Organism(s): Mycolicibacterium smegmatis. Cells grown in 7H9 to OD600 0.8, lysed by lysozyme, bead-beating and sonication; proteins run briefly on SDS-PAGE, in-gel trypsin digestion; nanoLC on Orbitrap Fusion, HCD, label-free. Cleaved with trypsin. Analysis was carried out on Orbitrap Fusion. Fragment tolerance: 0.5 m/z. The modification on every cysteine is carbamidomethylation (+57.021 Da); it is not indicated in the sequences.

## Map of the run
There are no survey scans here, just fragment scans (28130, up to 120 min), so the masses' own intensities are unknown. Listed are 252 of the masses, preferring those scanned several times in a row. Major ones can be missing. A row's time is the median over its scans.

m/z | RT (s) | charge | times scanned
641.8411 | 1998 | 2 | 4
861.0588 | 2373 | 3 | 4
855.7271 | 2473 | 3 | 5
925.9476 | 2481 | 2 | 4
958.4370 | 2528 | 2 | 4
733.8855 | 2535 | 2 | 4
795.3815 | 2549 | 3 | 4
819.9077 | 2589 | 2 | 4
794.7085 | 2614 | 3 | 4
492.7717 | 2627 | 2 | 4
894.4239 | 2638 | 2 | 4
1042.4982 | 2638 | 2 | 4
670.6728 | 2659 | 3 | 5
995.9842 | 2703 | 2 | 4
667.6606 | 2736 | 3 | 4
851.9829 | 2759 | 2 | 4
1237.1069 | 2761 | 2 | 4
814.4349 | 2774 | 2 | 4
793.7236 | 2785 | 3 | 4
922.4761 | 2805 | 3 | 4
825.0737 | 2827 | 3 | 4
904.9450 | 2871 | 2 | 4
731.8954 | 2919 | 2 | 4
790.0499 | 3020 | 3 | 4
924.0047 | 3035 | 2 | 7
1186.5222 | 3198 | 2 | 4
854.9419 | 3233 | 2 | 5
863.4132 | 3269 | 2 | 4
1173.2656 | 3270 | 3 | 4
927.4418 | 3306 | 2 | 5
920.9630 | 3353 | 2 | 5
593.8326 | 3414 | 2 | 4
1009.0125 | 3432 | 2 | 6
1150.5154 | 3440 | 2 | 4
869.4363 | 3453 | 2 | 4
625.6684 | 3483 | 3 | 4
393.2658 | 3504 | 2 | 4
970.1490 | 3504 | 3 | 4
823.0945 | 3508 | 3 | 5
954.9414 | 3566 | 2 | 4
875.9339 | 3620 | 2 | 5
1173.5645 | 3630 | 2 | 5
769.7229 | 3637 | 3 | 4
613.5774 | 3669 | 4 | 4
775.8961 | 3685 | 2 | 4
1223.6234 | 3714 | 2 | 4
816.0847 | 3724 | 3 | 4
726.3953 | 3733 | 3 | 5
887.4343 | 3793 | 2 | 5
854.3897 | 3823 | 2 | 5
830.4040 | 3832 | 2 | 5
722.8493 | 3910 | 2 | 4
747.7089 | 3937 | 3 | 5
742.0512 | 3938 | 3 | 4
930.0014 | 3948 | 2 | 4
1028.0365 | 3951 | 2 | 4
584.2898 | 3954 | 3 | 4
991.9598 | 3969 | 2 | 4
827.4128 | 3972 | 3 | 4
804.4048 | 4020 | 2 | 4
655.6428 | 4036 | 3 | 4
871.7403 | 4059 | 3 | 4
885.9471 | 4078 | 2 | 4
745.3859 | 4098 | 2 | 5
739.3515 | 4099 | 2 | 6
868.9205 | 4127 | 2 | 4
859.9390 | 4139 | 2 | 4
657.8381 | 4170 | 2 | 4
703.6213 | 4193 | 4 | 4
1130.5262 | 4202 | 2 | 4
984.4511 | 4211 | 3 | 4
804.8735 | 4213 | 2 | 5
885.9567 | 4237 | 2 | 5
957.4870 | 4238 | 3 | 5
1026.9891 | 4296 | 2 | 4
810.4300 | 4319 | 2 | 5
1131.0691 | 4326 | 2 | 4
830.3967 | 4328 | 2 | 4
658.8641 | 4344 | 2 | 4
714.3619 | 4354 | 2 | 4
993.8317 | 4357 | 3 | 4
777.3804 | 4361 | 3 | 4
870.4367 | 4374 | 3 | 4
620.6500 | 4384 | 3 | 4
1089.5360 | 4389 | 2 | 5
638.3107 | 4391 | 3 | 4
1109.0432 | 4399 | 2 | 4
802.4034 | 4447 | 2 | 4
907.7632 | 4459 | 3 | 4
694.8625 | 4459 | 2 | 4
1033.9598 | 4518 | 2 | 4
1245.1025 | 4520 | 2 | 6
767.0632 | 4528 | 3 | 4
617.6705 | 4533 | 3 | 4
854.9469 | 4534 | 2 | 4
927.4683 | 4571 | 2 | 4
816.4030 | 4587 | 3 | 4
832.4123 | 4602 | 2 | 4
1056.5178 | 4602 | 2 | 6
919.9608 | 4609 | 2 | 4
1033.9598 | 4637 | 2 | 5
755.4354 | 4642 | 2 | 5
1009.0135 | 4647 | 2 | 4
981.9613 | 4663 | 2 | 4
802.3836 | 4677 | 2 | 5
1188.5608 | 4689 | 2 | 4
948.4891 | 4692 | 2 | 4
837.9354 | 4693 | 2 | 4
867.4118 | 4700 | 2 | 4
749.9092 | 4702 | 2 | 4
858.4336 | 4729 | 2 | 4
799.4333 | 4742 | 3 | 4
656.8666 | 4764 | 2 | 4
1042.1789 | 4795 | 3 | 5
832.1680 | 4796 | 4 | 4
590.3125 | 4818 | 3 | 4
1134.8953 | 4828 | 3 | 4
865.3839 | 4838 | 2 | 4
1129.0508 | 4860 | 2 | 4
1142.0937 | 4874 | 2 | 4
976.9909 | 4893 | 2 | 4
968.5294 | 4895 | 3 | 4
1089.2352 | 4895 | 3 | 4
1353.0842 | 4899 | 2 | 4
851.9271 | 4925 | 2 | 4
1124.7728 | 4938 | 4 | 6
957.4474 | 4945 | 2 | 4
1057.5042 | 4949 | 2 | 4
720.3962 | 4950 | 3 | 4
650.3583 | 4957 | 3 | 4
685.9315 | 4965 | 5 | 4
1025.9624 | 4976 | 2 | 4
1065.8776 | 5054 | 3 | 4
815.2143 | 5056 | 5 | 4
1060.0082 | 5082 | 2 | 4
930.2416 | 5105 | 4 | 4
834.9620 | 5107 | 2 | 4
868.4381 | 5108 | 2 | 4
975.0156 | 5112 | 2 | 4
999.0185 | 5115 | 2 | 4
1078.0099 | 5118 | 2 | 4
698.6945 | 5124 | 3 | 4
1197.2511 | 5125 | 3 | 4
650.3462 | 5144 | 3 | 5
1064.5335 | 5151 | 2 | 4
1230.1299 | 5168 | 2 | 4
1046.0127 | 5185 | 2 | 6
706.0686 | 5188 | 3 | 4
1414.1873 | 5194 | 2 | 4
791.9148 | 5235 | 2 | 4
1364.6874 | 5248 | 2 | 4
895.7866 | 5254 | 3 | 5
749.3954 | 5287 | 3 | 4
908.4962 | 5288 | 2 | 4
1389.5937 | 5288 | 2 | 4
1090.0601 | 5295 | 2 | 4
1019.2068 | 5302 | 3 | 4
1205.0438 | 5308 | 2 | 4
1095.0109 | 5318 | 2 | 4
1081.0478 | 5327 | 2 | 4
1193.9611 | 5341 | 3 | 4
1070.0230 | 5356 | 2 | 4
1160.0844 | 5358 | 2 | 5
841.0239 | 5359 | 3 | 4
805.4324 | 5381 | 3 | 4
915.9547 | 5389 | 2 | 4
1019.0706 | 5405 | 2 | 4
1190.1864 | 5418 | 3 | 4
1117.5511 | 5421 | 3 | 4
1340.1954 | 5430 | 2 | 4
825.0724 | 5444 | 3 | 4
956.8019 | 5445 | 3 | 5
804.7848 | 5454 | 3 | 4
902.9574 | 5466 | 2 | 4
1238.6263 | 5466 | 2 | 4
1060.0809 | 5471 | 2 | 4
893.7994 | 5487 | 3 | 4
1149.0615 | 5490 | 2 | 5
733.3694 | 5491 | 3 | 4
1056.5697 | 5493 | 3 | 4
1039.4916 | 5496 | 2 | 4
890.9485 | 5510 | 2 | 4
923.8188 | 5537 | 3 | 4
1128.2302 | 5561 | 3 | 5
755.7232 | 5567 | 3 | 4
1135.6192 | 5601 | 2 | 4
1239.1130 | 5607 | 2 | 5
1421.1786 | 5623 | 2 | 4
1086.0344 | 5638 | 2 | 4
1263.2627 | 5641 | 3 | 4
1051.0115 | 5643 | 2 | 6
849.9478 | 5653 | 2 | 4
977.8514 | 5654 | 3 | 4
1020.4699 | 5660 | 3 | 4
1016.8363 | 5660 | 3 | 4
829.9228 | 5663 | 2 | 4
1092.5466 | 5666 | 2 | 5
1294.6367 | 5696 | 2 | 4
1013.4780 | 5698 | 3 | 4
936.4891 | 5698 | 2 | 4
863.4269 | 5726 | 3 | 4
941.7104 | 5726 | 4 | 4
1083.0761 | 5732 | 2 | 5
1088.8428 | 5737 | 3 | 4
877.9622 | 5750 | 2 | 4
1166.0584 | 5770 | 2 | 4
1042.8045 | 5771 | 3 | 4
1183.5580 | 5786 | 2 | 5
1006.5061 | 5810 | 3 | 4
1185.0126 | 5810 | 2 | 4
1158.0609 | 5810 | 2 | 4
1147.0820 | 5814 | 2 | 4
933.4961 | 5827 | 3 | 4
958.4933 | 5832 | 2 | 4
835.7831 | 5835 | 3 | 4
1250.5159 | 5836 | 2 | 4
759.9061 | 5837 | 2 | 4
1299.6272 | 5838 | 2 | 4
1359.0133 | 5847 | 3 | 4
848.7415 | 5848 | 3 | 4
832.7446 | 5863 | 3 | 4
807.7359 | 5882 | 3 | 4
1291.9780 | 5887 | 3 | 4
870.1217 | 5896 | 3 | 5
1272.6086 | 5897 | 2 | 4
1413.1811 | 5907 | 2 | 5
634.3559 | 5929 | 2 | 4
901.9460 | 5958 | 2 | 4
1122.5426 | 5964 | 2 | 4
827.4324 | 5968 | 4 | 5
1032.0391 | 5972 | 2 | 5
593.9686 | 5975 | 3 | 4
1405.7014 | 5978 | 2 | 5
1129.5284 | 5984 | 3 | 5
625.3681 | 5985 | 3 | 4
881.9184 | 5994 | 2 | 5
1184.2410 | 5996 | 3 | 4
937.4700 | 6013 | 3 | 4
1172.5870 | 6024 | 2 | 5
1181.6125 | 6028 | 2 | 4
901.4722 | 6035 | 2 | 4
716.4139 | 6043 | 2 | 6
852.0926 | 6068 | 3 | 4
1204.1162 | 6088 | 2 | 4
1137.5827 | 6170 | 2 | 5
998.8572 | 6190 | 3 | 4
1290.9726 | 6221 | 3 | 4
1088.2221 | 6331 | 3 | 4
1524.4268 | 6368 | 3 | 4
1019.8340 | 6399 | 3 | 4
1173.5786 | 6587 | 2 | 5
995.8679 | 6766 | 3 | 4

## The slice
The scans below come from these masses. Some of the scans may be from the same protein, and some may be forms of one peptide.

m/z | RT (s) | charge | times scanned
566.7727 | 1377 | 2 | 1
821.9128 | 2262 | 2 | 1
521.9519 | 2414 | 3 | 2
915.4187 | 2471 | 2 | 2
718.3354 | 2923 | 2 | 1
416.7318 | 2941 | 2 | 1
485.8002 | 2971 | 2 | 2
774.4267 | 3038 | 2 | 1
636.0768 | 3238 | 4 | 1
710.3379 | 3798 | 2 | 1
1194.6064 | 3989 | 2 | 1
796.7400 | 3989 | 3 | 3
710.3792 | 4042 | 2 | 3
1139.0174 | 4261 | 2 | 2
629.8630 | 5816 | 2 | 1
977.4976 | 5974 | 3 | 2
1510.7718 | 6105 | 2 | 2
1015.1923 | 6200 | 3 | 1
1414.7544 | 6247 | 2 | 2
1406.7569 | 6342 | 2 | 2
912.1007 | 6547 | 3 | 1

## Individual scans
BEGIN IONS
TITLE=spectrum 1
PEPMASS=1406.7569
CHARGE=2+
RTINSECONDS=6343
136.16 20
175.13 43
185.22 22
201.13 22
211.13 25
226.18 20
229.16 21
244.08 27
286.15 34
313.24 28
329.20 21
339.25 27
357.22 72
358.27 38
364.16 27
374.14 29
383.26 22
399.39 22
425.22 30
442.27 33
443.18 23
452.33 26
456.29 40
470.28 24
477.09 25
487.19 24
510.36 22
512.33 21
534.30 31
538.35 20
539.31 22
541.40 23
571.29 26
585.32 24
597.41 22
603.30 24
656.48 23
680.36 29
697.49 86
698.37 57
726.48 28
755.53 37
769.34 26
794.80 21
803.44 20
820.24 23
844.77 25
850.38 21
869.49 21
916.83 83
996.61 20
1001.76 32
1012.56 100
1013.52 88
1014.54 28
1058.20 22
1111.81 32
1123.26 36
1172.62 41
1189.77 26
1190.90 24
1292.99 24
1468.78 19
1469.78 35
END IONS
Proposed peptides:
1. LDGALVELGLPEHPMEVPAFPLLAQR, almost certain
Matched peaks:
  175.13 y(1)
  201.13 a(2)
  211.13 b(2)-H2O
  229.16 b(2)
  286.15 b(3)
  329.20 a(4)
  339.25 b(4)-H2O
  357.22 b(4)
  374.14 y(3)
  442.27 a(5)
  452.33 b(5)-H2O
  470.28 b(5)
  487.19 y(4)
  541.40 a(6)
  680.36 b(7)-H2O
  697.49 y(6)
  803.44 y(14)^2
  850.38 b(9)-H2O
  916.83 y(16)^2
  1001.76 y(18)^2
  1012.56 y(9)
  1058.20 y(19)^2
  1111.81 y(10)
  1172.62 y(21)^2
  1189.77 b(12)-H2O
  1190.90 b(12)-H2O isotope
  1292.99 y(24)^2
  1468.78 y(13)

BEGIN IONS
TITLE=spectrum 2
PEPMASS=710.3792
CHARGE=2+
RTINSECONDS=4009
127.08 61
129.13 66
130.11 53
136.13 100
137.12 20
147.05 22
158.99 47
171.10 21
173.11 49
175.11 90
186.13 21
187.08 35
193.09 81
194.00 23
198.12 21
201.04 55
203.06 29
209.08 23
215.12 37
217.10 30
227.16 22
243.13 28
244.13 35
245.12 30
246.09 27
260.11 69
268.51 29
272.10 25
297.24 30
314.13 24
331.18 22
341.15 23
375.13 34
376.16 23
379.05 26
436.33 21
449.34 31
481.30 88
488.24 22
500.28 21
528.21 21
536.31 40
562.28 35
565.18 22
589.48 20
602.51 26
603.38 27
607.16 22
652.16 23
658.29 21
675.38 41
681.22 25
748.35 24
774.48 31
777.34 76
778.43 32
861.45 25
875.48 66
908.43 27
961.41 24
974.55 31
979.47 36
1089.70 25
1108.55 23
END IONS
Proposed peptides:
1. AMGADVTVLSQSLK, almost certain
Matched peaks:
  129.13 y(1)-H2O
  147.05 y(1)
  175.11 a(2)
  203.06 b(2)
  243.13 y(2)-NH3
  260.11 b(3) or y(2)
  314.13 b(4)-NH3
  331.18 b(4)
  488.24 y(9)^2
  562.28 y(5)
  658.29 y(6)-NH3
  675.38 y(6)
  774.48 y(7)
  875.48 y(8)
  974.55 y(9)
  1089.70 y(10)

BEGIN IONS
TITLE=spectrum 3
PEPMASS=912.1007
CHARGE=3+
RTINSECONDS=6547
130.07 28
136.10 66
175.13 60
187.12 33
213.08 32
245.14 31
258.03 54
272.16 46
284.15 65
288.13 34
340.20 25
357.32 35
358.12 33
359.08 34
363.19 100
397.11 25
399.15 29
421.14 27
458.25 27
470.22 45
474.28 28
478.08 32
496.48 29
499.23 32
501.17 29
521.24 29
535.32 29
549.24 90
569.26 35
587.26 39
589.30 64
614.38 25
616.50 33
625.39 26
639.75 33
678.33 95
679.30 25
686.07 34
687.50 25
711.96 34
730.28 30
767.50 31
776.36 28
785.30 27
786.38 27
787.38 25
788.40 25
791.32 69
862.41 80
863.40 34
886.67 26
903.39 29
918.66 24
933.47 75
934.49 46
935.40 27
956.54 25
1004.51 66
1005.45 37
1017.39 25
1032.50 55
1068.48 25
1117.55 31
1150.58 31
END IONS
Proposed peptides:
1. ETGEAVVVDPAYAADELAAALEADGMR, almost certain
Matched peaks:
  136.10 imm Y
  175.13 y(1)
  213.08 b(2)-H2O
  288.13 b(3)
  363.19 y(3)
  399.15 b(4)-H2O
  470.22 b(5)-H2O
  478.08 y(4)
  549.24 y(5)
  569.26 b(6)-H2O
  587.26 b(6)
  678.33 y(6)
  679.30 y(6) isotope
  687.50 b(14)^2
  785.30 b(8)
  791.32 y(7)
  862.41 y(8)
  863.40 y(8) isotope
  933.47 y(9)
  934.49 y(9) isotope
  1004.51 y(10)
  1005.45 y(10) isotope
  1068.48 b(11)
  1117.55 y(11)

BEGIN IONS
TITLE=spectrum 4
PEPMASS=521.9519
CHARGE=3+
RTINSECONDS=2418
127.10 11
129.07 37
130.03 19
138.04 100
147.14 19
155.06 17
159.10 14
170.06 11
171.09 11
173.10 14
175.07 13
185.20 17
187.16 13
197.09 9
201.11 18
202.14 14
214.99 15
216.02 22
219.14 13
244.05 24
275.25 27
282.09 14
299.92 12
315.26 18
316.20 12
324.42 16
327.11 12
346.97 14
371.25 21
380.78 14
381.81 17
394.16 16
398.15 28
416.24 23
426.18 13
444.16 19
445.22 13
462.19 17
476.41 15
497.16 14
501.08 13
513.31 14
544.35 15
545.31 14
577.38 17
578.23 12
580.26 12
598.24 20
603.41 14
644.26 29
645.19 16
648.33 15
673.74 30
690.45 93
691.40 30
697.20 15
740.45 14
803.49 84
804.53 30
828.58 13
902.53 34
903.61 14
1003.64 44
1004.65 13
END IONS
Proposed peptides:
1. AM(ox)GADVTVLSQSLKK, almost certain
Matched peaks:
  129.07 y(1)-H2O
  138.04 y(2)^2
  147.14 y(1)
  201.11 b(2)-H2O
  219.14 b(2)
  275.25 y(2)
  371.25 y(3)-NH3
  444.16 b(5)-H2O
  462.19 b(5)
  603.41 y(5)
  644.26 b(7)-H2O
  673.74 y(13)^2
  690.45 y(6)
  691.40 y(6) isotope
  803.49 y(7)
  804.53 y(7) isotope
  902.53 y(8)
  903.61 y(8) isotope
  1003.64 y(9)
  1004.65 y(9) isotope

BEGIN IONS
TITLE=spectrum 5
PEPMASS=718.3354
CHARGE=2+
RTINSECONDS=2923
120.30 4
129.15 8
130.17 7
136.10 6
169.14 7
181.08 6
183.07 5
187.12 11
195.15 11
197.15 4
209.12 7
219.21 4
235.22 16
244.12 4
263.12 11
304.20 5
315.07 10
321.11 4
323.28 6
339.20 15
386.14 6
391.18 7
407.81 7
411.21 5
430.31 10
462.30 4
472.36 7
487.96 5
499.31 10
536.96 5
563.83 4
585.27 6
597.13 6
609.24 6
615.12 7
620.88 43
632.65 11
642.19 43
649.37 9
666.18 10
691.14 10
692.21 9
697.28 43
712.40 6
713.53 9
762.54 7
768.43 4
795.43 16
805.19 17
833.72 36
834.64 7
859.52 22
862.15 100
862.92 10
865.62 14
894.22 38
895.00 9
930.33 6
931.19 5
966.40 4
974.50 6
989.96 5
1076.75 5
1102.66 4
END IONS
Proposed peptides:
1. DFAGADPIAQQM(ox)R, highly likely
Matched peaks:
  120.30 imm F
  235.22 a(2)
  263.12 b(2)
  304.20 y(2)-H2O
  391.18 b(4)
  430.31 y(7)^2
  462.30 b(5)
  487.96 y(8)^2
  649.37 y(5)
  762.54 y(6)
  859.52 y(7)
  974.50 y(8)
  1102.66 y(10)

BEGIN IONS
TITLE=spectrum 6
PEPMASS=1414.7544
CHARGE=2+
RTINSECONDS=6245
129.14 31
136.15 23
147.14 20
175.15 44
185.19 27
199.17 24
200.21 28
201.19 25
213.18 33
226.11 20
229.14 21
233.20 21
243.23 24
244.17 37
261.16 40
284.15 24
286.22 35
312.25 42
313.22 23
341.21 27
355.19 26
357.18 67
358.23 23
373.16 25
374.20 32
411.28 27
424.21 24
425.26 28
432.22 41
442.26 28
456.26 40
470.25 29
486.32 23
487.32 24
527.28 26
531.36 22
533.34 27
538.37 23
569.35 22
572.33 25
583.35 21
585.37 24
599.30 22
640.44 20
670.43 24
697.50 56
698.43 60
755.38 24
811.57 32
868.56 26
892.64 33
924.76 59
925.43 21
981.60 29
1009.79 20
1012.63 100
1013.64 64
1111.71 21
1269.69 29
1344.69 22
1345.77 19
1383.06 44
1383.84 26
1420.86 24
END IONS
Compared with scan 1, the neutral mass is about 15.99 Da heavier. Recurring here: scan 1's b(4), b(5), y(1), y(3), y(4), y(6), y(9) and y(10). Shifted by that mass, divided by the ion's charge: that scan's y(16)^2 to 924.76, y(18)^2 to 1009.79.
Proposed peptides:
1. LDGALVELGLPEHPM(ox)EVPAFPLLAQR, almost certain
Matched peaks:
  175.15 y(1)
  229.14 b(2)
  286.22 b(3)
  357.18 b(4)
  358.23 b(4) isotope
  374.20 y(3)
  442.26 a(5)
  470.25 b(5)
  487.32 y(4)
  569.35 b(6)
  583.35 y(5)-NH3
  670.43 a(7)
  697.50 y(6)
  698.43 b(7)
  811.57 b(8) or y(14)^2
  868.56 b(9)
  924.76 y(16)^2
  981.60 b(10)
  1009.79 y(18)^2
  1012.63 y(9)
  1013.64 y(9) isotope
  1111.71 y(10)
  1344.69 b(13)
  1345.77 b(13) isotope

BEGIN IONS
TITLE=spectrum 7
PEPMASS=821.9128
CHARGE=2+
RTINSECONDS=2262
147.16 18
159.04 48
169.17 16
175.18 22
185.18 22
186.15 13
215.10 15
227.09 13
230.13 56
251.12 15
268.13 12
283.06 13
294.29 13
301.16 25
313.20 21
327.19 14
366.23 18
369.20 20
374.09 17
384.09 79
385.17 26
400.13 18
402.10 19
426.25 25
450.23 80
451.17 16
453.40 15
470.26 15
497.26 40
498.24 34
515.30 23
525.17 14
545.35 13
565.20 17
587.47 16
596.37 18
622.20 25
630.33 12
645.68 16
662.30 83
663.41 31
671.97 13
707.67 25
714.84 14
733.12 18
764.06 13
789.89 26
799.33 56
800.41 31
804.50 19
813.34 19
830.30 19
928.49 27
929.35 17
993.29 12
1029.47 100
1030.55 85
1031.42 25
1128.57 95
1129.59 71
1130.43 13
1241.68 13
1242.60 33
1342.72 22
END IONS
Proposed peptides:
1. TGAATIVTEHPDQFR, almost certain
Matched peaks:
  159.04 b(2)
  175.18 y(1)
  230.13 b(3)
  283.06 b(4)-H2O
  301.16 b(4)
  402.10 b(5)
  450.23 y(3)
  451.17 y(3) isotope
  497.26 b(6)-H2O
  515.30 b(6)
  565.20 y(4)
  596.37 b(7)-H2O
  662.30 y(5)
  663.41 y(5) isotope
  671.97 y(11)^2
  799.33 y(6)
  800.41 y(6) isotope
  928.49 y(7)
  929.35 y(7) isotope
  1029.47 y(8)
  1128.57 y(9)
  1129.59 y(9) isotope
  1241.68 y(10)
  1342.72 y(11)

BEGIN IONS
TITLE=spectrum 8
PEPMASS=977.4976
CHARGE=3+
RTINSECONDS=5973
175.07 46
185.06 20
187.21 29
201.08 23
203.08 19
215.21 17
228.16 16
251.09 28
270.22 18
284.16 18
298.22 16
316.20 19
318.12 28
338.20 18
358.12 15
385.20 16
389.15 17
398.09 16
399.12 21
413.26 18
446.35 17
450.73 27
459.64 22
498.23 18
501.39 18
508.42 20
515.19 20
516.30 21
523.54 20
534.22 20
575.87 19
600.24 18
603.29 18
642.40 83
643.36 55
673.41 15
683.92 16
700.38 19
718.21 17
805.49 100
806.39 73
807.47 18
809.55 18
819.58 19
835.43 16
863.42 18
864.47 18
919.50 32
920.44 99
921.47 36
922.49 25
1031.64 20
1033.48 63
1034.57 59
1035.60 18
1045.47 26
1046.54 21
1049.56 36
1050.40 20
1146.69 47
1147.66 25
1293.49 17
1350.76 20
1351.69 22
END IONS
Proposed peptides:
1. LHSPVAETTITVDSEGFILDYPGLAER, almost certain
Matched peaks:
  175.07 y(1)
  251.09 b(2)
  338.20 b(3)
  358.12 y(3)-NH3
  516.30 b(5)-H2O
  534.22 b(5)
  575.87 b(11)^2
  642.40 y(6)
  805.49 y(7)
  819.58 b(16)^2
  835.43 b(8)
  920.44 y(8)
  921.47 y(8) isotope
  1031.64 b(10)-H2O
  1033.48 y(9)
  1049.56 b(10)
  1050.40 b(10) isotope
  1146.69 y(10)
  1147.66 y(10) isotope
  1350.76 y(12)

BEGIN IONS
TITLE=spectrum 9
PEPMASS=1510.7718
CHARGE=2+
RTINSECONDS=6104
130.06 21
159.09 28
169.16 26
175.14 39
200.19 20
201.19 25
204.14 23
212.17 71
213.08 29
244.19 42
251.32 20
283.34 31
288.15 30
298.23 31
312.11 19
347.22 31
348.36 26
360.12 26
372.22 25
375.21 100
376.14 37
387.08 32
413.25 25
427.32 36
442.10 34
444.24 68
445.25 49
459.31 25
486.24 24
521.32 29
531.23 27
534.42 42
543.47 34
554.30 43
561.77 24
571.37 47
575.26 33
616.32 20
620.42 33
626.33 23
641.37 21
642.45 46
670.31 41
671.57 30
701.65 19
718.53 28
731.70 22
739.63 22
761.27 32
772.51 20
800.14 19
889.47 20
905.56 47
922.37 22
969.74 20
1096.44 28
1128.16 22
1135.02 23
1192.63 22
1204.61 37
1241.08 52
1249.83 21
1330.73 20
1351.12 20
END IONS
Proposed peptides:
1. AEWGVPNYPVVPGHEIAGVVTEVGSEVTK, highly likely
Matched peaks:
  130.06 y(1)-NH3
  159.09 imm W
  201.19 b(2)
  347.22 y(3)
  387.08 b(3)
  444.24 b(4)
  459.31 y(4)-NH3
  543.47 b(5)
  620.42 y(6)
  889.47 a(8)
  1096.44 b(10)-NH3
  1204.61 y(12)

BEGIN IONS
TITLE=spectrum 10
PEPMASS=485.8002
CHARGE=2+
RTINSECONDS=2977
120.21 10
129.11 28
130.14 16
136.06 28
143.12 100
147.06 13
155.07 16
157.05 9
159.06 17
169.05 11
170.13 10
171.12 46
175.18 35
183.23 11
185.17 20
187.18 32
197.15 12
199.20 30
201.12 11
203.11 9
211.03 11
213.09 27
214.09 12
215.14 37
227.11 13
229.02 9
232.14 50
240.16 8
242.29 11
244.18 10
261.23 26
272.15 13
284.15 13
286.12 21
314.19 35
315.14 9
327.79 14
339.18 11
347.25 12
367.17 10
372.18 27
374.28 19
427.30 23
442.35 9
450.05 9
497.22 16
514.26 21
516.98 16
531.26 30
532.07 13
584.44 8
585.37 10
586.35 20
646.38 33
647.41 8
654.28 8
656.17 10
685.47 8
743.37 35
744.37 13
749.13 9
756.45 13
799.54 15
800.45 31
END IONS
Proposed peptides:
1. AVDVVLLNK, almost certain
Matched peaks:
  129.11 y(1)-H2O
  143.12 a(2)
  147.06 y(1)
  171.12 b(2)
  244.18 y(4)^2 or y(2)-NH3
  261.23 y(2)
  286.12 b(3)
  367.17 b(4)-H2O
  374.28 y(3)
  586.35 y(5)
  685.47 y(6)
  800.45 y(7)

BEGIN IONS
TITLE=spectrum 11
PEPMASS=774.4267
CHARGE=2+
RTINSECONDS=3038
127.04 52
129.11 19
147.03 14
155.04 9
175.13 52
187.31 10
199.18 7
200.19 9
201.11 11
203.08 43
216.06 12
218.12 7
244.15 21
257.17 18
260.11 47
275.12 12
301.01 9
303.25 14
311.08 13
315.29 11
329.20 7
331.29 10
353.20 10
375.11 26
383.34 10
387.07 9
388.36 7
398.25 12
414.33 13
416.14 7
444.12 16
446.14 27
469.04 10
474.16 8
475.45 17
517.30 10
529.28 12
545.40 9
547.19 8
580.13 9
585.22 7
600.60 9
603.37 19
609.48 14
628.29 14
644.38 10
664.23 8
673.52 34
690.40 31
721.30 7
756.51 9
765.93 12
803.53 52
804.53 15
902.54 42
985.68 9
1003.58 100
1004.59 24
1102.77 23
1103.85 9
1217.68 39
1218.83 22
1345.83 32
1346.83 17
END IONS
Compared with scan 4, this peptide measures about 16.00 Da lighter. Shared peaks include scan 4's y(1), y(2), y(5), y(6), y(7), y(8), y(9) and y(13)^2. Moved by the same mass: scan 4's b(2) to 203.08, b(5) to 446.14.
Proposed peptides:
1. AMGADVTVLSQSLKK, almost certain
Matched peaks:
  129.11 y(1)-H2O
  147.03 y(1)
  175.13 a(2)
  203.08 b(2)
  257.17 y(2)-H2O
  260.11 b(3)
  275.12 y(2)
  388.36 y(3)
  446.14 b(5)
  475.45 y(4)
  517.30 a(6)
  585.22 y(5)-H2O
  603.37 y(5)
  609.48 y(11)^2
  628.29 b(7)-H2O
  664.23 y(13)-H2O^2
  673.52 y(13)^2
  690.40 y(6)
  803.53 y(7)
  804.53 y(7) isotope
  902.54 y(8)
  1003.58 y(9)
  1004.59 y(9) isotope
  1102.77 y(10)
  1103.85 y(10) isotope
  1217.68 y(11)
  1218.83 y(11) isotope
  1345.83 y(13)
  1346.83 y(13) isotope

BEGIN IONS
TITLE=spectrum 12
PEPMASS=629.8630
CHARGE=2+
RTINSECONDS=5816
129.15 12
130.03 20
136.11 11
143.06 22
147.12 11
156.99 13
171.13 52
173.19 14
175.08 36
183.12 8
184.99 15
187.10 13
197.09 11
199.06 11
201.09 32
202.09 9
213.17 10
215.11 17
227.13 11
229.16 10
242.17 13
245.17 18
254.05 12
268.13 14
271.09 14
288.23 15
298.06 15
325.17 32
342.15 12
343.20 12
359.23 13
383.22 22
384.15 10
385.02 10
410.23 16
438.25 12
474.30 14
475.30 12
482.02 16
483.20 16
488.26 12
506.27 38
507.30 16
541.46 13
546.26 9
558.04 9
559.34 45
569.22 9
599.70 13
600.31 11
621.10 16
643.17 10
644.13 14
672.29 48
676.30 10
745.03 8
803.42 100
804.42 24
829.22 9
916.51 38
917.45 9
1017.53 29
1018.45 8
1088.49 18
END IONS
Proposed peptides:
1. GLATIMIAEALR, almost certain
Matched peaks:
  143.06 a(2)
  156.99 y(1)-H2O
  171.13 b(2)
  175.08 y(1)
  242.17 b(3)
  288.23 y(2)
  325.17 b(4)-H2O
  342.15 y(3)-NH3
  343.20 b(4)
  359.23 y(3)
  438.25 b(5)-H2O
  488.26 y(4)
  559.34 y(5)
  569.22 b(6)-H2O
  621.10 precursor-H2O^2
  672.29 y(6)
  803.42 y(7)
  804.42 y(7) isotope
  916.51 y(8)
  917.45 y(8) isotope
  1017.53 y(9)
  1018.45 y(9) isotope
  1088.49 y(10)

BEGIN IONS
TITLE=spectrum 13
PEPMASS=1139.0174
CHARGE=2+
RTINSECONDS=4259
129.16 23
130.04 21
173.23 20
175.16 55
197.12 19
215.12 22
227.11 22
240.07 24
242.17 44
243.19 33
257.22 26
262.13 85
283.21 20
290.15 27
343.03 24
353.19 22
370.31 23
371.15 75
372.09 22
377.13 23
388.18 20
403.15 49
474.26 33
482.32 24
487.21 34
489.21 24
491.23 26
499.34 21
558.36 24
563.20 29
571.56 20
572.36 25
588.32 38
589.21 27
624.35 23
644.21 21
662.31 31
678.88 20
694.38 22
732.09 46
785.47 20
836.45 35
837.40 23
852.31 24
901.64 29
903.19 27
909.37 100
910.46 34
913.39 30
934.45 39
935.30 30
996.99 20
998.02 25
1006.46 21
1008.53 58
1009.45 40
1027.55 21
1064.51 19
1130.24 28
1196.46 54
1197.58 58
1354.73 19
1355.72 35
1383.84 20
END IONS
Proposed peptides:
1. AGLEQYCTGTGMVGTYNAIDR, almost certain
Matched peaks:
  129.16 b(2)
  175.16 y(1)
  242.17 b(3)
  290.15 y(2)
  353.19 b(4)-H2O
  371.15 b(4)
  372.09 b(4) isotope
  403.15 y(3)
  474.26 y(4)
  499.34 b(5)
  588.32 y(5)
  644.21 b(6)-H2O
  662.31 b(6)
  852.31 y(7)
  909.37 y(8)
  910.46 y(8) isotope
  1008.53 y(9)
  1009.45 y(9) isotope
  1064.51 b(10)-NH3
  1130.24 precursor-H2O^2
  1196.46 y(11)
  1354.73 y(13)

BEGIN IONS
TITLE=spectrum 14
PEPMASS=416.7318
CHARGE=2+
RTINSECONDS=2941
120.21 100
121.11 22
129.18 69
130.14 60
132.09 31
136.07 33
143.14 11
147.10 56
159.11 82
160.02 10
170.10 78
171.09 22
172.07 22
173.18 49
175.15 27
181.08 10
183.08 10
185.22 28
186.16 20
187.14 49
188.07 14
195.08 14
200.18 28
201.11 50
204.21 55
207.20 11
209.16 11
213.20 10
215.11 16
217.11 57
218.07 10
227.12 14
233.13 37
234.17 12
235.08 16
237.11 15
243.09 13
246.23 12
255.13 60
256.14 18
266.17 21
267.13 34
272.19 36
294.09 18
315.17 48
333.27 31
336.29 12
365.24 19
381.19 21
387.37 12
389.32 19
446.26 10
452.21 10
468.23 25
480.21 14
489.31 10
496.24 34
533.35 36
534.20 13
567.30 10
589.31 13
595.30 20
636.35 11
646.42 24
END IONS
Proposed peptides:
1. WLSLEGK, almost certain
Matched peaks:
  129.18 y(1)-H2O
  147.10 y(1)
  204.21 y(2)
  267.13 y(5)^2
  272.19 a(2)
  333.27 y(3)
  387.37 b(3)
  446.26 y(4)
  533.35 y(5)
  534.20 y(5) isotope
  646.42 y(6)

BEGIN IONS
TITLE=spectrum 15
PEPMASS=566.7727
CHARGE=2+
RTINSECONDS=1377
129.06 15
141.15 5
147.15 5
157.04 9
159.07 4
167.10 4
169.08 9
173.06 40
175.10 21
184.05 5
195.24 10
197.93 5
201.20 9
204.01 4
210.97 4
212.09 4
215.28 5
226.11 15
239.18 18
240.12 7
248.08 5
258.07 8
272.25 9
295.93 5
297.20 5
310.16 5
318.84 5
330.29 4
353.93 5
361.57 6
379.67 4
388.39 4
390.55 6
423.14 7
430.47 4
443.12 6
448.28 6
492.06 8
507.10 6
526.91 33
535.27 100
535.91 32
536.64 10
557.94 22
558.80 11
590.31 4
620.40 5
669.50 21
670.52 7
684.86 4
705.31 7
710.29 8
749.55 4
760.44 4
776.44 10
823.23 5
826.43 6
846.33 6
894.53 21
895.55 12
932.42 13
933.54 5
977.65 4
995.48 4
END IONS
Proposed peptides:
1. TVGVADYHDR, almost certain
Matched peaks:
  157.04 y(1)-H2O
  173.06 a(2)
  175.10 y(1)
  201.20 b(2)
  258.07 b(3)
  272.25 y(2)-H2O
  557.94 precursor-H2O^2
  590.31 y(4)
  705.31 y(5)
  776.44 y(6)
  932.42 y(8)
  933.54 y(8) isotope

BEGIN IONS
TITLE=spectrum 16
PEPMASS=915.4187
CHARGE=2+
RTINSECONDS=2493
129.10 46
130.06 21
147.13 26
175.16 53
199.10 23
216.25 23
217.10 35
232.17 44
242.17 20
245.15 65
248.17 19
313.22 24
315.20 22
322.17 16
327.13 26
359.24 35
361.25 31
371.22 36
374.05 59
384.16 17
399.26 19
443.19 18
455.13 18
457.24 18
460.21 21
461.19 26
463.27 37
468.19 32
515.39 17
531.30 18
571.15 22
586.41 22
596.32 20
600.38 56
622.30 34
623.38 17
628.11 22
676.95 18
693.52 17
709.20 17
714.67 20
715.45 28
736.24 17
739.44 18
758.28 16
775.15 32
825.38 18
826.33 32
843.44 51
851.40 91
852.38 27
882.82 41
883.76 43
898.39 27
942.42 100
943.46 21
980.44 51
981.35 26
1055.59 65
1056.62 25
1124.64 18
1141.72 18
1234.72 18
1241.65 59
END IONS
Proposed peptides:
1. DEESQWLVQDHSQTK, almost certain
Matched peaks:
  129.10 y(1)-H2O
  147.13 y(1)
  217.10 a(2)
  245.15 b(2)
  248.17 y(2)
  359.24 y(3)-NH3
  374.05 b(3)
  443.19 b(4)-H2O
  461.19 b(4)
  463.27 y(4)
  571.15 b(5)-H2O
  600.38 y(5)
  715.45 y(6)
  758.28 b(6)-NH3
  825.38 y(7)-H2O
  843.44 y(7)
  942.42 y(8)
  943.46 y(8) isotope
  1055.59 y(9)
  1056.62 y(9) isotope
  1241.65 y(10)

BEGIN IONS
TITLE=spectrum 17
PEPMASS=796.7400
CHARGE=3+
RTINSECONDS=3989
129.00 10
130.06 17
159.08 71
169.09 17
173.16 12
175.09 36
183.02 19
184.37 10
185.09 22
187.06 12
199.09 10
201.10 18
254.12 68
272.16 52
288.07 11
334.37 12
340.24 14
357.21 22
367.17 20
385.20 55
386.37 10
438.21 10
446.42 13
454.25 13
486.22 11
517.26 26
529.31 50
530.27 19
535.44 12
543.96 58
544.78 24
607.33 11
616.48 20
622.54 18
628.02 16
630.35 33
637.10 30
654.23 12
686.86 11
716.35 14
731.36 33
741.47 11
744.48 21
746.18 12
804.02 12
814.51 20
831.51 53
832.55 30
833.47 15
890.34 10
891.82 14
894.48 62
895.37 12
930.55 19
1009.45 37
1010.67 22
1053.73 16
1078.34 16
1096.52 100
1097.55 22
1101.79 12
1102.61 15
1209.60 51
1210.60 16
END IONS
Proposed peptides:
1. SVPVHVNSHEADWVSQVTGIAR, almost certain
Matched peaks:
  159.08 imm W
  169.09 b(2)-H2O
  175.09 y(1)
  187.06 b(2)
  367.17 b(7)^2
  517.26 y(5)
  543.96 b(10)^2
  616.48 y(6) or y(11)^2
  628.02 b(12)-H2O^2
  637.10 b(12)^2
  716.35 y(13)^2 or b(7)-NH3
  744.48 y(7)
  831.51 y(8)
  832.55 y(8) isotope
  930.55 y(9)
  1101.79 y(20)^2

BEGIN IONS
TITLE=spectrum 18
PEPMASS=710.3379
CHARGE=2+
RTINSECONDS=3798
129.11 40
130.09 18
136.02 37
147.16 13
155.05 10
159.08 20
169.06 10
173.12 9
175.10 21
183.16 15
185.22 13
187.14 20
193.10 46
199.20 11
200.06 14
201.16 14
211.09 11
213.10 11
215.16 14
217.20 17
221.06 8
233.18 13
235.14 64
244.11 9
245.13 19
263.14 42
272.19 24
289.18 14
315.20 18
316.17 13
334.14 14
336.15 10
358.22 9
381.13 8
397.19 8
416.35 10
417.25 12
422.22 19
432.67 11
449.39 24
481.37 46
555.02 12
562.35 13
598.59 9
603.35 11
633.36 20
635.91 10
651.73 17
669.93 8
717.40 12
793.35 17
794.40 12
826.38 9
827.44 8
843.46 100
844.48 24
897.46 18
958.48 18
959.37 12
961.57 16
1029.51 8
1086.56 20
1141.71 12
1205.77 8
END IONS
Compared with scan 5, the neutral mass is about 16.00 Da lighter. The peaks in common include that scan's b(2). Moved by the same mass, divided by the ion's charge: that scan's y(5) to 633.36, y(7) to 843.46, y(7)^2 to 422.22, y(8) to 958.48, y(10) to 1086.56.
Proposed peptides:
1. DFAGADPIAQQMR, almost certain
Matched peaks:
  175.10 y(1)
  235.14 a(2)
  245.13 b(2)-H2O
  263.14 b(2)
  289.18 y(2)-NH3
  334.14 b(3)
  417.25 y(3)-NH3
  422.22 y(7)^2
  562.35 y(4)
  633.36 y(5)
  843.46 y(7)
  844.48 y(7) isotope
  958.48 y(8)
  959.37 y(8) isotope
  1029.51 y(9)
  1086.56 y(10)

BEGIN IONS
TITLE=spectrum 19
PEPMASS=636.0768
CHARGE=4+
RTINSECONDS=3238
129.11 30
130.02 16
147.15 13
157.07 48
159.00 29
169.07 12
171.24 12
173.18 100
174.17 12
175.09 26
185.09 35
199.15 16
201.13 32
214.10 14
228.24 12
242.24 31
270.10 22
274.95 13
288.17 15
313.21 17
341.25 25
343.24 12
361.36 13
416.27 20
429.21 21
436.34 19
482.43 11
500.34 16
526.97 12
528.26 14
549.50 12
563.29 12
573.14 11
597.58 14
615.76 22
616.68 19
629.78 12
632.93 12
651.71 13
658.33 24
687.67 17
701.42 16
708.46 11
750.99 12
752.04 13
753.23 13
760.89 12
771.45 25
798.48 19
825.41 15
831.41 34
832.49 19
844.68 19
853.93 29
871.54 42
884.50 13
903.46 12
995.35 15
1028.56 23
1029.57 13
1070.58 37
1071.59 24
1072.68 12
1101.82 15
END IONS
Proposed peptides:
1. LAGVLVTHHHPDHVGGSMMGFTLK, highly likely
Matched peaks:
  129.11 y(1)-H2O
  147.15 y(1)
  157.07 a(2)
  185.09 b(2)
  214.10 a(3)
  242.24 b(3)
  341.25 b(4)
  343.24 y(3)-H2O
  361.36 y(3)
  436.34 b(5)-H2O
  632.93 y(12)^2
  995.35 y(18)^2
  1028.56 y(10)
  1029.57 y(10) isotope

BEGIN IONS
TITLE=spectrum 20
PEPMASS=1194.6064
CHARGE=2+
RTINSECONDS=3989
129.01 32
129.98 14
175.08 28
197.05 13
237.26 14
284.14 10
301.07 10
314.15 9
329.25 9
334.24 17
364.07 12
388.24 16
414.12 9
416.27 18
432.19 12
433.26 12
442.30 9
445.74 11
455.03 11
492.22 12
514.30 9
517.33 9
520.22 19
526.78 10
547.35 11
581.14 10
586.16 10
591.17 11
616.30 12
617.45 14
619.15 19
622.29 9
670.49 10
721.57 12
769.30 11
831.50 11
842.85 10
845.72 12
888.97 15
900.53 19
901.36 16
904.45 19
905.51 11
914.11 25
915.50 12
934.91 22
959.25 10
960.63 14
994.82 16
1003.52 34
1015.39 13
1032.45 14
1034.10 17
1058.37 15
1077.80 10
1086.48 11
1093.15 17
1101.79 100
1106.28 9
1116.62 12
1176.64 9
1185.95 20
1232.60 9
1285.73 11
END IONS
Same neutral mass as scan 17, in a different charge state and at about the same time. The peaks in common include scan 17's y(1), y(5), y(8) and y(20)^2.
Proposed peptides:
1. SVPVHVNSHEADWVSQVTGIAR, almost certain
Matched peaks:
  175.08 y(1)
  284.14 b(3)
  416.27 y(4)
  492.22 a(5)
  517.33 y(5)
  520.22 b(5)
  591.17 a(6)
  616.30 y(6)
  619.15 b(6)
  831.50 y(8)
  934.91 y(17)^2
  1003.52 y(18)^2
  1058.37 a(10)
  1086.48 b(10)
  1101.79 y(20)^2
  1116.62 y(10)

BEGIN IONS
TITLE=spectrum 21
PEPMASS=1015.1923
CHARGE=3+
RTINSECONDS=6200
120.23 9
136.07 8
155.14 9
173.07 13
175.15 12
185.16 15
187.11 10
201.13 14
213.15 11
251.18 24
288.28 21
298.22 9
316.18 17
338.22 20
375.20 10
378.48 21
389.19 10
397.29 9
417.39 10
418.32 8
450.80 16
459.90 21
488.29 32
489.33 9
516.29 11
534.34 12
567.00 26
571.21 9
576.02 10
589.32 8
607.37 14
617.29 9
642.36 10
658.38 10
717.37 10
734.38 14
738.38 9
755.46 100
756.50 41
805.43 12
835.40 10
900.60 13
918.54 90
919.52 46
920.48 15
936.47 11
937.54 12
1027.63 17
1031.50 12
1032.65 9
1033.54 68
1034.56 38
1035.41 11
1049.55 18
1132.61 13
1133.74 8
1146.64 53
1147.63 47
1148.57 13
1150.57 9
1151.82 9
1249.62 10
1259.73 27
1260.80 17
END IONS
Against scan 8, this peptide measures about 113.08 Da heavier. Shared peaks include scan 8's b(2), b(3), b(5), b(8), b(10) and b(11)^2. Moved by the same mass: scan 8's y(1) to 288.28 (y(2) here), y(6) to 755.46 (y(7) here), y(7) to 918.54 (y(8) here), y(8) to 1033.54 (y(9) here), y(9) to 1146.64 (y(10) here).
Proposed peptides:
1. LHSPVAETTITVDSEGFILDYPGLAERI, almost certain
Matched peaks:
  120.23 imm F
  136.07 imm Y
  251.18 b(2)
  288.28 y(2)
  338.22 b(3)
  378.48 y(7)^2
  459.90 y(8)^2 or b(9)-H2O^2
  488.29 y(4)
  489.33 y(4) isotope
  516.29 b(5)-H2O
  534.34 b(5)
  576.02 b(11)^2
  658.38 y(6)
  717.37 b(14)-H2O^2 or b(7)-NH3
  734.38 b(7)
  755.46 y(7)
  756.50 y(7) isotope
  835.40 b(8)
  918.54 y(8)
  919.52 y(8) isotope
  936.47 b(9)
  1031.50 b(10)-H2O
  1032.65 b(10)-H2O isotope
  1033.54 y(9)
  1034.56 y(9) isotope
  1049.55 b(10)
  1132.61 b(11)-H2O
  1133.74 b(11)-H2O isotope
  1146.64 y(10)
  1147.63 y(10) isotope
  1150.57 b(11)
  1249.62 b(12)
  1259.73 y(11)
  1260.80 y(11) isotope

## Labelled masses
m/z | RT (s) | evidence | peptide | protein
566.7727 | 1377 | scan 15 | TVGVADYHDR | N-acetyltransferase domain-containing protein (A0R358)
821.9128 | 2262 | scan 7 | TGAATIVTEHPDQFR | N-acetyltransferase domain-containing protein (A0R358)
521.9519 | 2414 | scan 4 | AM(ox)GADVTVLSQSLKK | adhc1
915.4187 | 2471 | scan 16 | DEESQWLVQDHSQTK | Glycolipid-binding domain-containing protein (I7FUL5)
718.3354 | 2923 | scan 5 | DFAGADPIAQQM(ox)R | Glyoxalase II, GloB (I7FXY9)
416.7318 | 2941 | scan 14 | WLSLEGK | F420H(2)-dependent biliverdin reductase (I7FNG8)
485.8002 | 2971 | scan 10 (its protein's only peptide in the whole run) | AVDVVLLNK | Hydrogenase accessory protein HypB (I7G7P8) (rests on one peptide)
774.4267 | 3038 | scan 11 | AMGADVTVLSQSLKK | adhc1
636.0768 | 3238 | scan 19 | LAGVLVTHHHPDHVGGSMMGFTLK | Glyoxalase II, GloB (I7FXY9)
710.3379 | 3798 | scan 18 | DFAGADPIAQQMR | Glyoxalase II, GloB (I7FXY9)
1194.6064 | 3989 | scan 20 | SVPVHVNSHEADWVSQVTGIAR | Glyoxalase II, GloB (I7FXY9)
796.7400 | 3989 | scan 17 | SVPVHVNSHEADWVSQVTGIAR | Glyoxalase II, GloB (I7FXY9)
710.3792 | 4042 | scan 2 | AMGADVTVLSQSLK | adhc1
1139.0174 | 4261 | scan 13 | AGLEQYCTGTGMVGTYNAIDR | adhc1
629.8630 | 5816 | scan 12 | GLATIMIAEALR | N-acetyltransferase domain-containing protein (A0R358)
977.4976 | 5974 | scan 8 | LHSPVAETTITVDSEGFILDYPGLAER | Glycolipid-binding domain-containing protein (I7FUL5)
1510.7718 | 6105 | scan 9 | AEWGVPNYPVVPGHEIAGVVTEVGSEVTK | adhc1
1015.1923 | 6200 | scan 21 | LHSPVAETTITVDSEGFILDYPGLAERI | Glycolipid-binding domain-containing protein (I7FUL5)
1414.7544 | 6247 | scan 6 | LDGALVELGLPEHPM(ox)EVPAFPLLAQR | adhc1
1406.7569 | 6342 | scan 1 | LDGALVELGLPEHPMEVPAFPLLAQR | adhc1
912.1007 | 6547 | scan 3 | ETGEAVVVDPAYAADELAAALEADGMR | Glyoxalase II, GloB (I7FXY9)

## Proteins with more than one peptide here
- Scans 1, 2, 4, 6, 9, 11 and 13: 5 peptides of NADP-dependent alcohol dehydrogenase C 1 (adhc1, P0CH36). These scans cover residues 50-78, 102-122, 197-211 and 261-286 of its 349 residues.
- Scans 3, 5, 17, 18, 19 and 20: 4 peptides of Glyoxalase II, GloB (MSMEI_1296, I7FXY9). These scans cover residues 24-36, 46-96 and 106-127 of its 245 residues.
- Scans 7, 12 and 15: 3 peptides of N-acetyltransferase domain-containing protein (MSMEG_5352, A0R358). These scans cover residues 10-24, 31-40 and 59-70 of its 103 residues.
- Scans 8, 16 and 21: 3 peptides of Glycolipid-binding domain-containing protein (MSMEI_6164, I7FUL5). These scans cover residues 94-108 and 173-200 of its 200 residues.